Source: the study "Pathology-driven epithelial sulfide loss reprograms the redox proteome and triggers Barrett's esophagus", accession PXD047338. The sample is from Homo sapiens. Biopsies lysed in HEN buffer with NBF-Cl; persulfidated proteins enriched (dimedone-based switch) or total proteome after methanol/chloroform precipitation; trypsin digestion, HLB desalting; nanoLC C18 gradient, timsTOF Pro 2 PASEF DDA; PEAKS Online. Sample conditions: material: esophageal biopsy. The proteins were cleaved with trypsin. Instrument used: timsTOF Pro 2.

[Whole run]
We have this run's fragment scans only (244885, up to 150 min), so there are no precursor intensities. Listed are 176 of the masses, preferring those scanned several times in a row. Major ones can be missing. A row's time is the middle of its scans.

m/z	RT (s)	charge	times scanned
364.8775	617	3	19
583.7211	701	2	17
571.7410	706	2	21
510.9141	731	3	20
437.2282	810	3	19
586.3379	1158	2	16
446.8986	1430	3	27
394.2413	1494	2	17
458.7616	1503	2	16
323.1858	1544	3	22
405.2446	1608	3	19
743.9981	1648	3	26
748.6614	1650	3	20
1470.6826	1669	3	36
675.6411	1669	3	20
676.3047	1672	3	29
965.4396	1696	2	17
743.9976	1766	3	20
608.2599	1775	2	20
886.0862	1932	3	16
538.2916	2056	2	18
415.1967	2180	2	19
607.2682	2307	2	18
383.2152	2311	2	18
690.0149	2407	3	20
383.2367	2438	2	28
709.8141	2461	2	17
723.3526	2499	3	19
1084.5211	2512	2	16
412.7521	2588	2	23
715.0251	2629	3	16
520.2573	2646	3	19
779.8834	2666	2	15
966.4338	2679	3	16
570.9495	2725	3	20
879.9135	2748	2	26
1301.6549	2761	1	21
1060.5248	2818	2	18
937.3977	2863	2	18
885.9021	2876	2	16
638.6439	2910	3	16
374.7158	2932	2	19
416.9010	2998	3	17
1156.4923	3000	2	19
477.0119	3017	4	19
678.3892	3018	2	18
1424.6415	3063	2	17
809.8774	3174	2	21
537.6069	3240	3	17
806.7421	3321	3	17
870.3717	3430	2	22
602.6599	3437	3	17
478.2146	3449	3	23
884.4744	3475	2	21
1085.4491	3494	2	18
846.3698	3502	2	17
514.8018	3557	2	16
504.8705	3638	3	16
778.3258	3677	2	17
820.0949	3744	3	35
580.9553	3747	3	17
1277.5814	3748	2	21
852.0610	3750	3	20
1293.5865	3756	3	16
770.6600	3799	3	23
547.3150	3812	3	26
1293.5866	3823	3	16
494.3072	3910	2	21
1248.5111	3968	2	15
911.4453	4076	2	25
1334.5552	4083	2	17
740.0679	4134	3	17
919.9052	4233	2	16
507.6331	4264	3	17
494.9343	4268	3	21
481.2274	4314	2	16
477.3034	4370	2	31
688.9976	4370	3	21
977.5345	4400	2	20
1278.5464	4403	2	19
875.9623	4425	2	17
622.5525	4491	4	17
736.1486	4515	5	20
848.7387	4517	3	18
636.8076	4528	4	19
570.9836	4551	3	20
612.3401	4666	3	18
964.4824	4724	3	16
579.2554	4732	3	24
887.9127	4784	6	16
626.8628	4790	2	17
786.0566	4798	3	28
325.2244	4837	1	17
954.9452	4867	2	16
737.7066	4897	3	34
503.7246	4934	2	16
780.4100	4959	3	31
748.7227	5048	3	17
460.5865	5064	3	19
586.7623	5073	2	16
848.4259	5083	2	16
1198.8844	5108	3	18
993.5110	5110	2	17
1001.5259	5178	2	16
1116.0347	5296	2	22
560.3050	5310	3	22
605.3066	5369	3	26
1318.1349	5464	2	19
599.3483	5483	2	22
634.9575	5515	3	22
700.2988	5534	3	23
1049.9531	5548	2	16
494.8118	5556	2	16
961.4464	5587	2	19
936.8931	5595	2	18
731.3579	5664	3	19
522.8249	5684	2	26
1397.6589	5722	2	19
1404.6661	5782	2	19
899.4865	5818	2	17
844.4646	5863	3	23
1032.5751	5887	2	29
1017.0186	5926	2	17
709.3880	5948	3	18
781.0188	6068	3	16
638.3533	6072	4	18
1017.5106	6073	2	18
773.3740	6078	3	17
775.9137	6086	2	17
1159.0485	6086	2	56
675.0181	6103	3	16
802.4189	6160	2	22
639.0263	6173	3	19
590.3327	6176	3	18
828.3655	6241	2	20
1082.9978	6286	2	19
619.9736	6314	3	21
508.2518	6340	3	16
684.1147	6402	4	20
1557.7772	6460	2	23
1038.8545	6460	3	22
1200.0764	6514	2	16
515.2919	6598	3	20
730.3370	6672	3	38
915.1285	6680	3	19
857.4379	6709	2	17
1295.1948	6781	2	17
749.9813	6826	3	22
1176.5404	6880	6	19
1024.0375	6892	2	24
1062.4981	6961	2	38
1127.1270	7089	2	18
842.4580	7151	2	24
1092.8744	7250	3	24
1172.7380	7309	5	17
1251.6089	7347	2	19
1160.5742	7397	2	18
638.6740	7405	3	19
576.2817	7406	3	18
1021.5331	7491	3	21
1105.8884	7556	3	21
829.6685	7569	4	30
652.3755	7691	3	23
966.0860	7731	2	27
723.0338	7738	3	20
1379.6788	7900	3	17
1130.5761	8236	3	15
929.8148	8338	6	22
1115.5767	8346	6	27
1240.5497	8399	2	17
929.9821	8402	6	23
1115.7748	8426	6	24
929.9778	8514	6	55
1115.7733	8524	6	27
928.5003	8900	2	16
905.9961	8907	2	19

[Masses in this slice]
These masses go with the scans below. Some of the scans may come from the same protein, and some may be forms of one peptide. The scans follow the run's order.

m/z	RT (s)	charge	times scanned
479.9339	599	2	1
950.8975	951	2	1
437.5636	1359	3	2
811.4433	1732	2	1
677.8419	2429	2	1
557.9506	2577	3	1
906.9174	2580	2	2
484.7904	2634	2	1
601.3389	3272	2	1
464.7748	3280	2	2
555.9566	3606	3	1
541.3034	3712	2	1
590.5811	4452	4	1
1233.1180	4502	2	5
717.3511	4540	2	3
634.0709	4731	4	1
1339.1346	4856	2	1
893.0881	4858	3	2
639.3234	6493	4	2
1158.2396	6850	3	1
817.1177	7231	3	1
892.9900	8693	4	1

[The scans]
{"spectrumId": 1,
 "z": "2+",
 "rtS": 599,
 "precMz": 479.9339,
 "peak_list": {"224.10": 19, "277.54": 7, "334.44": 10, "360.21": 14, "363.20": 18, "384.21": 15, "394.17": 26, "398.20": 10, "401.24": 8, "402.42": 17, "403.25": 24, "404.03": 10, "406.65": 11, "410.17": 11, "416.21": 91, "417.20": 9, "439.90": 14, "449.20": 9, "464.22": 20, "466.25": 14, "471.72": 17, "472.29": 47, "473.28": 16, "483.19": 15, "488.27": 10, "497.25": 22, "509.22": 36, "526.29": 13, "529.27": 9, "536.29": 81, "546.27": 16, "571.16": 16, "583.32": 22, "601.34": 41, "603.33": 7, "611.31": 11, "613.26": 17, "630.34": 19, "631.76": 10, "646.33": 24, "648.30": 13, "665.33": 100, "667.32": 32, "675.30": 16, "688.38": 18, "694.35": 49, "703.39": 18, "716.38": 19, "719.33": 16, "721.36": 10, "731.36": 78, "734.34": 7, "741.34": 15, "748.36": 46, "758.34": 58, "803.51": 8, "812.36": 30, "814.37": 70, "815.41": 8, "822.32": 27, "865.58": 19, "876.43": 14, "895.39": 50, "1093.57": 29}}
Fragment annotation: -
Shortlist: not identified

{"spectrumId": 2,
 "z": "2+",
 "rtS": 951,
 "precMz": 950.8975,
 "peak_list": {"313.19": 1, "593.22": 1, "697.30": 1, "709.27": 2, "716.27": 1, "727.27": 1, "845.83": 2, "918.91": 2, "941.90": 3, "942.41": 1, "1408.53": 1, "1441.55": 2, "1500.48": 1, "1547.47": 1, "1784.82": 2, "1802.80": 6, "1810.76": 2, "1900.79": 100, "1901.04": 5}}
Fragment annotation: -
Shortlist: unassigned

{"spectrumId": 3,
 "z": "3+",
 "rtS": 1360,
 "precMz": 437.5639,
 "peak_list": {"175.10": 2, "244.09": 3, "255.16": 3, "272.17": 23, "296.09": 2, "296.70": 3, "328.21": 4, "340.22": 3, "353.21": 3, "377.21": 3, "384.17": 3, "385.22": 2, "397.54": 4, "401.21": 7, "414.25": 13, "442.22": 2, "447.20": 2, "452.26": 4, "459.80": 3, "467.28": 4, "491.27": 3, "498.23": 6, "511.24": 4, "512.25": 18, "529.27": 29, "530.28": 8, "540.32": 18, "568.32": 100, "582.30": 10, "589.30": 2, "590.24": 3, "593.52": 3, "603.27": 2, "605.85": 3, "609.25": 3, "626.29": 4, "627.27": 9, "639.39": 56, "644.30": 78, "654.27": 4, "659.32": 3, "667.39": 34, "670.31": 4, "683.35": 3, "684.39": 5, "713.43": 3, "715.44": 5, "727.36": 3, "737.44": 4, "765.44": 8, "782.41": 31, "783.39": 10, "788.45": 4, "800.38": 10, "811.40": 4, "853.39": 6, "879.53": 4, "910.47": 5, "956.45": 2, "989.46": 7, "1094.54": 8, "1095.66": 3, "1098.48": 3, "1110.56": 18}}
Fragment annotation: internal GDA (244.09), y2 (272.17), y3 (401.21), a6 (540.32), b6 (568.32), b7 (683.35), y10 (1110.56)
Shortlist:
* SLRPGGDAREPR: 35%

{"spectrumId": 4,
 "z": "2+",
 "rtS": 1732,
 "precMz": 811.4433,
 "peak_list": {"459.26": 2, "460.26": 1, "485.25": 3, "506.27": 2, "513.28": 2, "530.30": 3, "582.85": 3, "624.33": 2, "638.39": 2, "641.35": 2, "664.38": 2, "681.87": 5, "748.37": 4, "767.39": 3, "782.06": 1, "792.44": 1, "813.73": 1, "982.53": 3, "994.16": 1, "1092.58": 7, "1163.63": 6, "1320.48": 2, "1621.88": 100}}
Fragment annotation: y4 (459.26), b4 (485.25), y5 (530.30), b5-17 (624.33), b5 (641.35), b10 (1092.58), b11 (1163.63), parent (1621.88)
Shortlist:
* FLSHRPGPTVAPQSK: 90%

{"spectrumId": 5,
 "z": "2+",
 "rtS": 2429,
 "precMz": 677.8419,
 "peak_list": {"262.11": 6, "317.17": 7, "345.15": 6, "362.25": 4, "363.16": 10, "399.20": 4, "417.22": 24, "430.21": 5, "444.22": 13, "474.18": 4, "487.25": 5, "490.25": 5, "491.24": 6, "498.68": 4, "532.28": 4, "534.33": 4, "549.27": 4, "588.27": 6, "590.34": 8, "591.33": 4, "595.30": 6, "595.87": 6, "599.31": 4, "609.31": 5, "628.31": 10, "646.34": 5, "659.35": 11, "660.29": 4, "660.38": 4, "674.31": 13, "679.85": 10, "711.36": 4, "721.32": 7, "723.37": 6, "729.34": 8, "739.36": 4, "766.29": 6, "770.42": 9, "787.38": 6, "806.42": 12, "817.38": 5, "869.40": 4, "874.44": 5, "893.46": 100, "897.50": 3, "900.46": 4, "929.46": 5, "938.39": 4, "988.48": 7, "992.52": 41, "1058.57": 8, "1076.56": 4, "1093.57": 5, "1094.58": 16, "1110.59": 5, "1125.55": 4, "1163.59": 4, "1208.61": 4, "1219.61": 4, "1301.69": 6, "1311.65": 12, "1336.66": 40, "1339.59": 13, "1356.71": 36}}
Fragment annotation: b2 (262.11), b3-18 (345.15), b3 (363.16), b4-18 (444.22), b5 (549.27), y6 (590.34), y12-18^2 (595.30), b6-18 (660.29), y8 (806.42), y9 (893.46), y10 (992.52), y11-17 (1076.56), y11 (1093.57)
Shortlist:
* FNTVSESGTATLK: 90%

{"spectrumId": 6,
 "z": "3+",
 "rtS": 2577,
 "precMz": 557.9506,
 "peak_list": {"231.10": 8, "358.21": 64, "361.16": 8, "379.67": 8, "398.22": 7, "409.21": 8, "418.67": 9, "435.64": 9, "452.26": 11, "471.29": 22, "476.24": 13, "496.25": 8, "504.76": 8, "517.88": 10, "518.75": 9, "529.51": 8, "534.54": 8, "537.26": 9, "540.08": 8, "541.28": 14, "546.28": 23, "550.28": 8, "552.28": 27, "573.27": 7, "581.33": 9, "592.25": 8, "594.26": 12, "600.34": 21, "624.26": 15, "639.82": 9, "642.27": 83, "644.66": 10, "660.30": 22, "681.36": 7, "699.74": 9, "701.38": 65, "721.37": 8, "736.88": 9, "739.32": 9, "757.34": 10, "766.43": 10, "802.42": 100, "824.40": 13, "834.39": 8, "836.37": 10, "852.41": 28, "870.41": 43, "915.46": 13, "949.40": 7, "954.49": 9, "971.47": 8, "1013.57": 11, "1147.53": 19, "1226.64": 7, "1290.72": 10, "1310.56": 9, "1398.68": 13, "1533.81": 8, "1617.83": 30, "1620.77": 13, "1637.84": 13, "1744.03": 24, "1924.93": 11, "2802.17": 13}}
Fragment annotation: y3 (358.21), y4 (471.29), parent-17^3 (552.28), b6-18 (642.27), y6 (701.38), b7-18 (739.32), b7 (757.34), y7 (802.42), b8-18 (852.41), b8 (870.41), b9 (971.47)
Shortlist:
* EAEKDSPLTTEIPNK: 90%

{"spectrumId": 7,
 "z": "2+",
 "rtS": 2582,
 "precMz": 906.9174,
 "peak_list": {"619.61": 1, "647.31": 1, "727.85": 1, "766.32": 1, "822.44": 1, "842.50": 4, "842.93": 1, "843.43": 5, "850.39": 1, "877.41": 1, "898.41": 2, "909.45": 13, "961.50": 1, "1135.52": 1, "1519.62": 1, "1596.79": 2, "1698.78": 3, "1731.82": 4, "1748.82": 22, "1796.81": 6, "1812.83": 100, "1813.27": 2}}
Fragment annotation: y5 (647.31), y12-18^2 (727.85), parent-17^2 (898.41), y9 (1135.52), y14 (1698.78), parent (1812.83)
Shortlist:
* NPEISHM(ox)LNNPDIM(ox)R: 60%

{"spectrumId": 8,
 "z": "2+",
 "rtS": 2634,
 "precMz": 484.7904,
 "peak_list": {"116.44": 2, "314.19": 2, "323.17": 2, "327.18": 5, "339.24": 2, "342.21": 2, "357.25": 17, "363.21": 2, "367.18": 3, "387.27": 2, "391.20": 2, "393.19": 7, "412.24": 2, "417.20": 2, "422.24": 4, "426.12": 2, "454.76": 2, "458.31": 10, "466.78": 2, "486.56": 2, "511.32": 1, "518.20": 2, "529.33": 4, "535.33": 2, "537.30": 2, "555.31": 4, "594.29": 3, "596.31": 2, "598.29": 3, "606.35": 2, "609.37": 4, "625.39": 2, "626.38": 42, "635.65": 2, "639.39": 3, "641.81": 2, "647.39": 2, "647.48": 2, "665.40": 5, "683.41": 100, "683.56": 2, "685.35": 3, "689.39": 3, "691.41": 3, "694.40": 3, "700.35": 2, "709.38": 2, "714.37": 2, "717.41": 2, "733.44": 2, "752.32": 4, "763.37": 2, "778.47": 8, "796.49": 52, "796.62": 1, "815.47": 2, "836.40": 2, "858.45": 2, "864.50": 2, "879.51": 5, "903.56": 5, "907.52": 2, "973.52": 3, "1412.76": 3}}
Fragment annotation: y3-18 (339.24), y7^2 (342.21), y3 (357.25), b5-18 (422.24), y5-18 (511.32), y5 (529.33), y6 (626.38), y7-18 (665.40), y7 (683.41), b8 (709.38), y8-18 (778.47), y8 (796.49), y9-18 (879.51)
Shortlist:
* ATLGPATPLK: 99%

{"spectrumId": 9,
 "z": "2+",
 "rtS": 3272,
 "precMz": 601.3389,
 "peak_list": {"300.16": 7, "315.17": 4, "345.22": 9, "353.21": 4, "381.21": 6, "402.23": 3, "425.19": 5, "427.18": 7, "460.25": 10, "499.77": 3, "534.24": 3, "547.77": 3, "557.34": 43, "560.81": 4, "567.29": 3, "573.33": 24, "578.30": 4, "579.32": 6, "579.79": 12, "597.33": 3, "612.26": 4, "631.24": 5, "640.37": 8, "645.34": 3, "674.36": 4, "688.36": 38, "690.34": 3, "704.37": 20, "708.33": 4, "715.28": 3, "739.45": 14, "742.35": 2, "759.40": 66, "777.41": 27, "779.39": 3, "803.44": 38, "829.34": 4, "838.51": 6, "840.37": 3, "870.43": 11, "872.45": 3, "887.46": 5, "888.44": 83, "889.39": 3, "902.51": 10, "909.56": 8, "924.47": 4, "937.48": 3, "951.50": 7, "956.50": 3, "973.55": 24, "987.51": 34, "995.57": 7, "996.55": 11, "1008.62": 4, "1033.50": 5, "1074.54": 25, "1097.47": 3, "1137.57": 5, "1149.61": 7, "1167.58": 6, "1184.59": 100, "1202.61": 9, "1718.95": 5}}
Fragment annotation: b3 (300.16), b4-18 (381.21), y7^2 (402.23), y5 (557.34), b6 (645.34), y6 (704.37), y7-64 (739.45), y7 (803.44), y8-64 (838.51), y8 (902.51), b9 (956.50), y9 (973.55), y10-64 (1008.62)
Shortlist:
* EVAVVM(ox)PTLAR: 90%

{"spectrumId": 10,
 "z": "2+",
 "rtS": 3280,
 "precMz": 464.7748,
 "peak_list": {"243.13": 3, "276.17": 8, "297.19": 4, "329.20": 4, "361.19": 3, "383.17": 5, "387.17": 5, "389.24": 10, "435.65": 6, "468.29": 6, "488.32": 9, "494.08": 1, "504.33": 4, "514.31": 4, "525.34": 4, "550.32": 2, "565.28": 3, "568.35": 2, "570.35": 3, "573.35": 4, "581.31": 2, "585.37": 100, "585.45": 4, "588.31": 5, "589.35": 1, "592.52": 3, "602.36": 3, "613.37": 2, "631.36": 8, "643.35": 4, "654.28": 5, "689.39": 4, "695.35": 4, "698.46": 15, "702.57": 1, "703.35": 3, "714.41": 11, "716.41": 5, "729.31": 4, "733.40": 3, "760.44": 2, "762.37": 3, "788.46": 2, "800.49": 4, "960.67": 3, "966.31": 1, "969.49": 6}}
Fragment annotation: y2 (276.17), y3 (389.24), y4 (488.32), y5-17 (568.35), y5 (585.37), y6 (698.46)
Shortlist:
* ETLPVLTR: 99%

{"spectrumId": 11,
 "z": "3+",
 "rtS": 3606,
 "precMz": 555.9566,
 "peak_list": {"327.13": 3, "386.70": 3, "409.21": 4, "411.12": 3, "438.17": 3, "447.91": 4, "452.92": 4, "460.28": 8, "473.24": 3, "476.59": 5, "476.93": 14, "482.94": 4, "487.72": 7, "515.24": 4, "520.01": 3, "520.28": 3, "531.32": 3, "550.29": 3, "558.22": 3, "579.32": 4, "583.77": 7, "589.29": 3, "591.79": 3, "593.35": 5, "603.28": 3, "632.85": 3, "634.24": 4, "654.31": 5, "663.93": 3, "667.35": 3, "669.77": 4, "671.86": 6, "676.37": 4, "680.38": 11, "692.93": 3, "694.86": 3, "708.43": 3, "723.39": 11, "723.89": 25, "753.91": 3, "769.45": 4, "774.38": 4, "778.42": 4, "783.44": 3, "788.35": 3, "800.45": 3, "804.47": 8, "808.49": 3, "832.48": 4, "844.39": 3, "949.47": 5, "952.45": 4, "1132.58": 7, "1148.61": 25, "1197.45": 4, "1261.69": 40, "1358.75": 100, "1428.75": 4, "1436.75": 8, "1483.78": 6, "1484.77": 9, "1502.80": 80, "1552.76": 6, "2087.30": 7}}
Fragment annotation: parent-17^3 (550.29), b12^2 (667.35), y13^2 (723.39), y7-17 (769.45), y10 (1148.61), y11 (1261.69), y12 (1358.75), y13-17 (1428.75), y14-18 (1484.77), y14 (1502.80)
Shortlist:
* YGSPINTFTVRPGTR: 90%

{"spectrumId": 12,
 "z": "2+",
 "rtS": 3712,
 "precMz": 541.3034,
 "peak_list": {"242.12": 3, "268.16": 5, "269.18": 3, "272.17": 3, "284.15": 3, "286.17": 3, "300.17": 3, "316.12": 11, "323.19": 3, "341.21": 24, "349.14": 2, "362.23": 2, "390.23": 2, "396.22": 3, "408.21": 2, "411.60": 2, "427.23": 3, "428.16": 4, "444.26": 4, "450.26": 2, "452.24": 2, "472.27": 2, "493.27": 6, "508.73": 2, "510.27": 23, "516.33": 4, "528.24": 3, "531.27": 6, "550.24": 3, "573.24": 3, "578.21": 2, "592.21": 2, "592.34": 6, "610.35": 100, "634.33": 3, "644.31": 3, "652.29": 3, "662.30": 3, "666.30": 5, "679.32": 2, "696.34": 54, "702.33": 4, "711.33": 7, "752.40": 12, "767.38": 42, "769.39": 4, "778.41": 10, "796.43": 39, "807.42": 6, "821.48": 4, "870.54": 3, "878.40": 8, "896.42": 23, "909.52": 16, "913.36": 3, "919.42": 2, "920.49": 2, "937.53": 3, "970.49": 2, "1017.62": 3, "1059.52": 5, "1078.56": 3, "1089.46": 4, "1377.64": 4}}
Fragment annotation: b3-18 (268.16), b3 (286.17), y3 (341.21), y6-18 (592.34), y6 (610.35), y7-18 (778.41), y7 (796.43), y8 (909.52)
Shortlist:
* ATLWPATPPK: 90%

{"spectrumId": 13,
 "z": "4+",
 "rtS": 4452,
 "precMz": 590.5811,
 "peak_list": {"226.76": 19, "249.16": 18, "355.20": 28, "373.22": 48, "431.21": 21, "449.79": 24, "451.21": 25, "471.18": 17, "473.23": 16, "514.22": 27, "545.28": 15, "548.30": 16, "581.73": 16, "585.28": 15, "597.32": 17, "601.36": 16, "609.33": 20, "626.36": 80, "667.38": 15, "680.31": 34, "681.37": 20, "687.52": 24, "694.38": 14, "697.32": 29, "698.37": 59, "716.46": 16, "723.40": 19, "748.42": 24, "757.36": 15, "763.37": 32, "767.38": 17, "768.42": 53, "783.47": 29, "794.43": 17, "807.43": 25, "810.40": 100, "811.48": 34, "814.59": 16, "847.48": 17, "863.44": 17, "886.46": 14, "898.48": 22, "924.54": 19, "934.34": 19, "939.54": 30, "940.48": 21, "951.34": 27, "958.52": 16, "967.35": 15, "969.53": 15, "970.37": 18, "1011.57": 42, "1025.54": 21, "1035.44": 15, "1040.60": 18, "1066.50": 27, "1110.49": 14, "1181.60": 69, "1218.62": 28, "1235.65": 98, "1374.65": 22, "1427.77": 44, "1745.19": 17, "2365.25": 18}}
Fragment annotation: y3-18 (355.20), internal PEKET (585.28), b5 (597.32), y6-17 (609.33), y6 (626.36), b6 (698.37), y7 (723.40), b14^2 (768.42), b7-17 (794.43), y8-17 (807.43), b8 (924.54), b9 (1011.57), y12-17 (1218.62), y12 (1235.65)
Shortlist:
* LPEKETLLSLPAKDTPPGVPEK: 90%

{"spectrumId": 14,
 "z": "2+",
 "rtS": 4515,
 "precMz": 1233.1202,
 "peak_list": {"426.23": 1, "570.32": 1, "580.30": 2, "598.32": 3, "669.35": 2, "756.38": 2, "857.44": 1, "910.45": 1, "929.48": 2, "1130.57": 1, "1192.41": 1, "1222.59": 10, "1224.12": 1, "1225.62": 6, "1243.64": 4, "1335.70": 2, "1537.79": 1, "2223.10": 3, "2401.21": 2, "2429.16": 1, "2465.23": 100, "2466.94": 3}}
Fragment annotation: a7 (570.32), b7-18 (580.30), b7 (598.32), b8 (669.35), b9 (756.38), b10 (857.44), b11-18 (910.45), b13 (1130.57), y11 (1222.59), parent-18^2 (1224.12), b14-18 (1225.62), b14 (1243.64), y12 (1335.70), y14 (1537.79), parent (2465.23)
Shortlist:
* ATSGPAIASTATTLPTTTSQLM(ox)AEK: 90%

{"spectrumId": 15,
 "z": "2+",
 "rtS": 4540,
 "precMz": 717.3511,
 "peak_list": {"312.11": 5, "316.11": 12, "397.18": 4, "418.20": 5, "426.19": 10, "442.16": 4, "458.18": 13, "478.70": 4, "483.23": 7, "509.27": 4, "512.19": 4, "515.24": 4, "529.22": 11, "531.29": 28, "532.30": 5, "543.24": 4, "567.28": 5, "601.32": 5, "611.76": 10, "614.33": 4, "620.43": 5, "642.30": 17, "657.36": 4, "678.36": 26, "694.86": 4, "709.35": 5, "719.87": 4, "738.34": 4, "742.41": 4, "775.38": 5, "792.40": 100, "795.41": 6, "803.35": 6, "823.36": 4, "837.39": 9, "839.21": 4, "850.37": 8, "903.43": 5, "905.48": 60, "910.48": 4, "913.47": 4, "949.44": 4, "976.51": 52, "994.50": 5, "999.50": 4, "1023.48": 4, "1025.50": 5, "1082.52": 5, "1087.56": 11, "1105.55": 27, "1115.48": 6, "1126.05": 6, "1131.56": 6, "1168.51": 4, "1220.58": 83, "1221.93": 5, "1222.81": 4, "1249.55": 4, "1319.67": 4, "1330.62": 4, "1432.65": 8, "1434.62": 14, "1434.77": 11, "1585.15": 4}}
Fragment annotation: b3-17 (312.11), internal DEA (316.11), b4 (458.18), b5-17 (512.19), b5 (529.22), y4 (531.29), b6 (642.30), y5 (678.36), b7-18 (738.34), y6-17 (775.38), y6 (792.40), b8 (903.43), y7 (905.48), y8 (976.51), y9-18 (1087.56), y9 (1105.55), y10 (1220.58), y11 (1319.67)
Shortlist:
* NVDEAINFINER: 99%

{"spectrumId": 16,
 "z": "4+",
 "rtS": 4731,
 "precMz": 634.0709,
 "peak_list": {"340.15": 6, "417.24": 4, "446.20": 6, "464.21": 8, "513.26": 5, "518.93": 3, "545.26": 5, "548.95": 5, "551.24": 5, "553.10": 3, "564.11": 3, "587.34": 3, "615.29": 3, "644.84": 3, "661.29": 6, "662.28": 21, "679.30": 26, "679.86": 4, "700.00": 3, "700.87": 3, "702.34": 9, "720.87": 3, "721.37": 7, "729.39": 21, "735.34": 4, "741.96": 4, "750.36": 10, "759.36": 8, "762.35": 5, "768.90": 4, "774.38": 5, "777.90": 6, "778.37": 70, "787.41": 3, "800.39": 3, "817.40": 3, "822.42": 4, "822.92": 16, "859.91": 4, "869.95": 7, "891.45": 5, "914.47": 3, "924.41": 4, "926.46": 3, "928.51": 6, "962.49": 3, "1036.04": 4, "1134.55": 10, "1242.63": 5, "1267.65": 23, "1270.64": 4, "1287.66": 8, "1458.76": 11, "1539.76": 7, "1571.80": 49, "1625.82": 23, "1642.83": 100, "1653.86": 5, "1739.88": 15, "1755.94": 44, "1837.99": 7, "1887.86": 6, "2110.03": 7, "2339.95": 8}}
Fragment annotation: b4 (551.24), b5-18 (661.29), b5-17 (662.28), b5 (679.30), b6 (778.37), y15-17^2 (869.95), b7 (891.45), b9-18 (1134.55), y14-17 (1625.82), y14 (1642.83), y15 (1755.94), y16-17 (1837.99)
Shortlist:
* (pyro)-QLYYQVLNFAM(ox)IVSSALM(ox)IWK: 60%

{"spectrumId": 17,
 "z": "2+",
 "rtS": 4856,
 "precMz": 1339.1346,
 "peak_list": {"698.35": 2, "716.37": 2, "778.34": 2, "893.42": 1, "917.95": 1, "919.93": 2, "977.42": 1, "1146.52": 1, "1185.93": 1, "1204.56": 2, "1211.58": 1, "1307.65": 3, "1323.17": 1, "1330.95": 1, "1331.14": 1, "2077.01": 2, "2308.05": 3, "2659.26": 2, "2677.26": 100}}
Fragment annotation: b6-17 (698.35), y7 (778.34), y11 (1204.56), y20 (2308.05), parent (2677.26)
Shortlist:
* QQLPTFLQQM(ox)QNPDTLSAM(ox)SNPR: 60%

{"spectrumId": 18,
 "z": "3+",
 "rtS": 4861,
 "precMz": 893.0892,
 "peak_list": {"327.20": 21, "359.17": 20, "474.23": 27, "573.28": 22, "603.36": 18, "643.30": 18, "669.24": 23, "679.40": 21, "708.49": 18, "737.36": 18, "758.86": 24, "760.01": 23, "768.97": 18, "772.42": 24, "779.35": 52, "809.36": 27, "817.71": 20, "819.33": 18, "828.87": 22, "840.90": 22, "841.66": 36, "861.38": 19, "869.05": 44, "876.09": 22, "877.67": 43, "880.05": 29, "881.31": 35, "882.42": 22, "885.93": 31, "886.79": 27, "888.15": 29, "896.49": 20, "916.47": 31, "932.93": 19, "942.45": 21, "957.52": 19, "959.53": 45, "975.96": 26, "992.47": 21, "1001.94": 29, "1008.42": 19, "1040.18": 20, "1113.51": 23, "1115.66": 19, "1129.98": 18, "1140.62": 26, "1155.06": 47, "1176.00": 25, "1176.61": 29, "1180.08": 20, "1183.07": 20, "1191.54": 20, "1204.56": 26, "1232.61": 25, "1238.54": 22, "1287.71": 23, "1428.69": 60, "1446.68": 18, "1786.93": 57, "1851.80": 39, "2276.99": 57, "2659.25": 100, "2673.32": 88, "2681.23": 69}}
Fragment annotation: y15^2 (861.38), y9 (992.47), y11 (1204.56), y13 (1446.68)
Shortlist:
* QQLPTFLQQM(ox)QNPDTLSAM(ox)SNPR: 60%

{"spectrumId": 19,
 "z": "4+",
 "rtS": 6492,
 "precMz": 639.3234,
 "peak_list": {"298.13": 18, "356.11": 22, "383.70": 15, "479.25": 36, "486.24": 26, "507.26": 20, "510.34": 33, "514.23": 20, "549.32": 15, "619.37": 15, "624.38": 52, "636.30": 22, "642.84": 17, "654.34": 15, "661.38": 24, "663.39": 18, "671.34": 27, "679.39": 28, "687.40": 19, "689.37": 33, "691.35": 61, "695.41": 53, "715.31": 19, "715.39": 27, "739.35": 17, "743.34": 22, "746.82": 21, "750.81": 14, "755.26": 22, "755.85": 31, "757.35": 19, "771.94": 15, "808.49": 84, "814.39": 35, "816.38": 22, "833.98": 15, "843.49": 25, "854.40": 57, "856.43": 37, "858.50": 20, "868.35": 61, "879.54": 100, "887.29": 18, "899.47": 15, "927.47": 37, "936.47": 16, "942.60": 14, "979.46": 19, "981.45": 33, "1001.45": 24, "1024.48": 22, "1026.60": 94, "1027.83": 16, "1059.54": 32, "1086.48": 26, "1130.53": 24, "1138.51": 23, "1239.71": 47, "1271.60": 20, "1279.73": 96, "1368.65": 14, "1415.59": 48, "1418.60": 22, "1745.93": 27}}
Fragment annotation: y4 (510.34), y5 (624.38), y11^2 (642.84), y12-18^2 (691.35), y6 (695.41), b7-18 (739.35), b14-18^2 (755.85), y7 (808.49), b8 (814.39), y8 (879.54), y16^2 (899.47), b9 (927.47), y9 (1026.60)
Shortlist:
* LADVDKDGLLDDEEFALANHLIK: 90%

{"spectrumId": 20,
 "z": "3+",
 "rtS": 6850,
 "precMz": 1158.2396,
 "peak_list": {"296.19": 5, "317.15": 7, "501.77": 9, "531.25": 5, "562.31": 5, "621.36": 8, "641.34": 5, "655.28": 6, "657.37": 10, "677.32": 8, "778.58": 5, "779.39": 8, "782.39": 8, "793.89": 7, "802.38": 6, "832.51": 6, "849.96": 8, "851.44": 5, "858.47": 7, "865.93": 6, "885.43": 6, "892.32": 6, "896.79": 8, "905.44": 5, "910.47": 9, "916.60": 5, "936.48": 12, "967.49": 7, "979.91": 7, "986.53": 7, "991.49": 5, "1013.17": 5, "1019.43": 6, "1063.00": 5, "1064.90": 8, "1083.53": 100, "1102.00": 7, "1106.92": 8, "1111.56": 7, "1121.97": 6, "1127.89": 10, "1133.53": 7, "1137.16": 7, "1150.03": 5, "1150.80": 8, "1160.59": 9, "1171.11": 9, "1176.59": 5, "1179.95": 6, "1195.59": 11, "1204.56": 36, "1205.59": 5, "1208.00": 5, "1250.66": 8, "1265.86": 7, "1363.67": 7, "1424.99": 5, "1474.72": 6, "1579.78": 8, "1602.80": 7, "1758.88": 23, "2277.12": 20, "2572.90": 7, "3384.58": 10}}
Fragment annotation: y10 (1083.53), b12 (1133.53), b13 (1204.56), y13 (1474.72), y30^2 (1579.78), b17 (1602.80), b23 (2277.12)
Shortlist:
* SLGGSSLTETEAAPSLTLPSVDYIPQDSPTPSVR: 60%

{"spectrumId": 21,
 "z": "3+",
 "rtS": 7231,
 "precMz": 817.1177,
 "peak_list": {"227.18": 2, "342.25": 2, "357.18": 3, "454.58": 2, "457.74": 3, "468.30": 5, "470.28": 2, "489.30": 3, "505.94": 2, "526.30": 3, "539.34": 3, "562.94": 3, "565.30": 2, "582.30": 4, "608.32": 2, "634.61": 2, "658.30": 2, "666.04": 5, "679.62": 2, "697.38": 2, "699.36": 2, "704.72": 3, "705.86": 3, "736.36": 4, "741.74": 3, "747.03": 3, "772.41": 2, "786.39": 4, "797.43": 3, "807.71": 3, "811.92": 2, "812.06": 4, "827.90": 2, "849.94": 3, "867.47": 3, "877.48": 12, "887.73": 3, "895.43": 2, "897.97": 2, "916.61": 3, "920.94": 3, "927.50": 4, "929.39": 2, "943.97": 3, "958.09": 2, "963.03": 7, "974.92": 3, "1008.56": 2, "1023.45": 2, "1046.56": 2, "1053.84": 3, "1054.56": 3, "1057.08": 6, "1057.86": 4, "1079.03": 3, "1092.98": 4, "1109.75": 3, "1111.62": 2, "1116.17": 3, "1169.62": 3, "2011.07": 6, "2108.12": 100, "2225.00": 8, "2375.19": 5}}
Fragment annotation: y13^2 (772.41), y15^2 (877.48), y19^2 (1054.56), y18 (2011.07), y19 (2108.12)
Shortlist:
* LDIPSAVPLTAEEPSFLQPLRR: 60%

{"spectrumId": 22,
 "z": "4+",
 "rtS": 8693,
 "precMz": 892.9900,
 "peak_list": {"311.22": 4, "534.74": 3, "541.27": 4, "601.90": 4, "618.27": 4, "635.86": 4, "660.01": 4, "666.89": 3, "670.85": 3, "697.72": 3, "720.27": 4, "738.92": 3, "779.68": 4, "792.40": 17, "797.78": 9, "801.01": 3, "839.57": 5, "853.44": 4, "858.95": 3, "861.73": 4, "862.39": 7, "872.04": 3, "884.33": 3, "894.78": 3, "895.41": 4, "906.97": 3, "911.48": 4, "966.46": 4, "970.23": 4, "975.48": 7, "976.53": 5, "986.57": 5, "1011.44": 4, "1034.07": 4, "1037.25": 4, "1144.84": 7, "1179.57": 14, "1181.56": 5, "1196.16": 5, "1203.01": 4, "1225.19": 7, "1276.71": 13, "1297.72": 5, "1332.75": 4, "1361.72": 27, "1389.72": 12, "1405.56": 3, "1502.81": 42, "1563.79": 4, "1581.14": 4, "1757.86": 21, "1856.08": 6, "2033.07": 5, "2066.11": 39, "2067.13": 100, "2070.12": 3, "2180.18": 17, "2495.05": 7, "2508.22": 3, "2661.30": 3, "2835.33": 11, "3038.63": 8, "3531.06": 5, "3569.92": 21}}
Fragment annotation: y6 (792.40), b7 (862.39), b8-64 (911.48), b8 (975.48), y8 (976.53), y18^2 (1034.07), b10 (1179.57), y23^2 (1297.72), a12 (1361.72), b12 (1389.72), b13 (1502.81), y18 (2067.13), y19 (2180.18), b27 (3038.63)
Shortlist:
* TKVM(ox)QEEIFGPILPIVPVKNVDEAINFINER: 90%

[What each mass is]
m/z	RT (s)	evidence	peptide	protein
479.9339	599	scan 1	unlabelled	-
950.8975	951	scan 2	unlabelled	-
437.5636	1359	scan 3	SLRPGGDAREPR (only a guess)	DLG3, if the peptide is right
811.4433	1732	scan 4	FLSHRPGPTVAPQSK	C6orf132
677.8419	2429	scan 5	FNTVSESGTATLK	C6orf132
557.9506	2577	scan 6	EAEKDSPLTTEIPNK	C6orf132
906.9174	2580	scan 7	NPEISHM(ox)LNNPDIM(ox)R (uncertain)	UBQLN1, if the peptide is right
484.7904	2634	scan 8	ATLGPATPLK	C6orf132
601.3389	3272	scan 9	EVAVVM(ox)PTLAR	C6orf132
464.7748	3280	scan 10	ETLPVLTR	YOD1
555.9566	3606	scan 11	YGSPINTFTVRPGTR	C6orf132
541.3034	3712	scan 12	ATLWPATPPK	C6orf132
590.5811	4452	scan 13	LPEKETLLSLPAKDTPPGVPEK	C6orf132
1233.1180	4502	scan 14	ATSGPAIASTATTLPTTTSQLM(ox)AEK	C6orf132
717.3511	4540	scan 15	NVDEAINFINER	ALDH3A2
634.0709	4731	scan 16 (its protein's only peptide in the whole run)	(pyro)-QLYYQVLNFAM(ox)IVSSALM(ox)IWK (uncertain)	SEC11C, if the peptide is right (rests on one peptide)
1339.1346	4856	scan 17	QQLPTFLQQM(ox)QNPDTLSAM(ox)SNPR (uncertain)	UBQLN1, if the peptide is right
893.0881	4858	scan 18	QQLPTFLQQM(ox)QNPDTLSAM(ox)SNPR (uncertain)	UBQLN1, if the peptide is right
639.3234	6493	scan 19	LADVDKDGLLDDEEFALANHLIK	EHD1
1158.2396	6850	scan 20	SLGGSSLTETEAAPSLTLPSVDYIPQDSPTPSVR (uncertain)	C6orf132, if the peptide is right
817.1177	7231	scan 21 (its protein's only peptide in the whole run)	LDIPSAVPLTAEEPSFLQPLRR (uncertain)	RHBDF1, if the peptide is right (rests on one peptide)
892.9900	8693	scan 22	TKVM(ox)QEEIFGPILPIVPVKNVDEAINFINER	ALDH3A2

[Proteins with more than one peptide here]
- Scans 4, 5, 6, 8, 9, 11, 12, 13 and 14: 9 peptides of Uncharacterized protein C6orf132 (C6orf132, Q5T0Z8). These scans cover residues 58-70, 487-501, 509-530, 655-674, 685-709, 781-791, 901-915 and 1158-1172 of its 1188 residues. Scan 20 may belong here too.
- Scans 15 and 22: 2 peptides of Aldehyde dehydrogenase family 3 member A2 (ALDH3A2, P51648). These scans cover residues 325-355 of its 485 residues.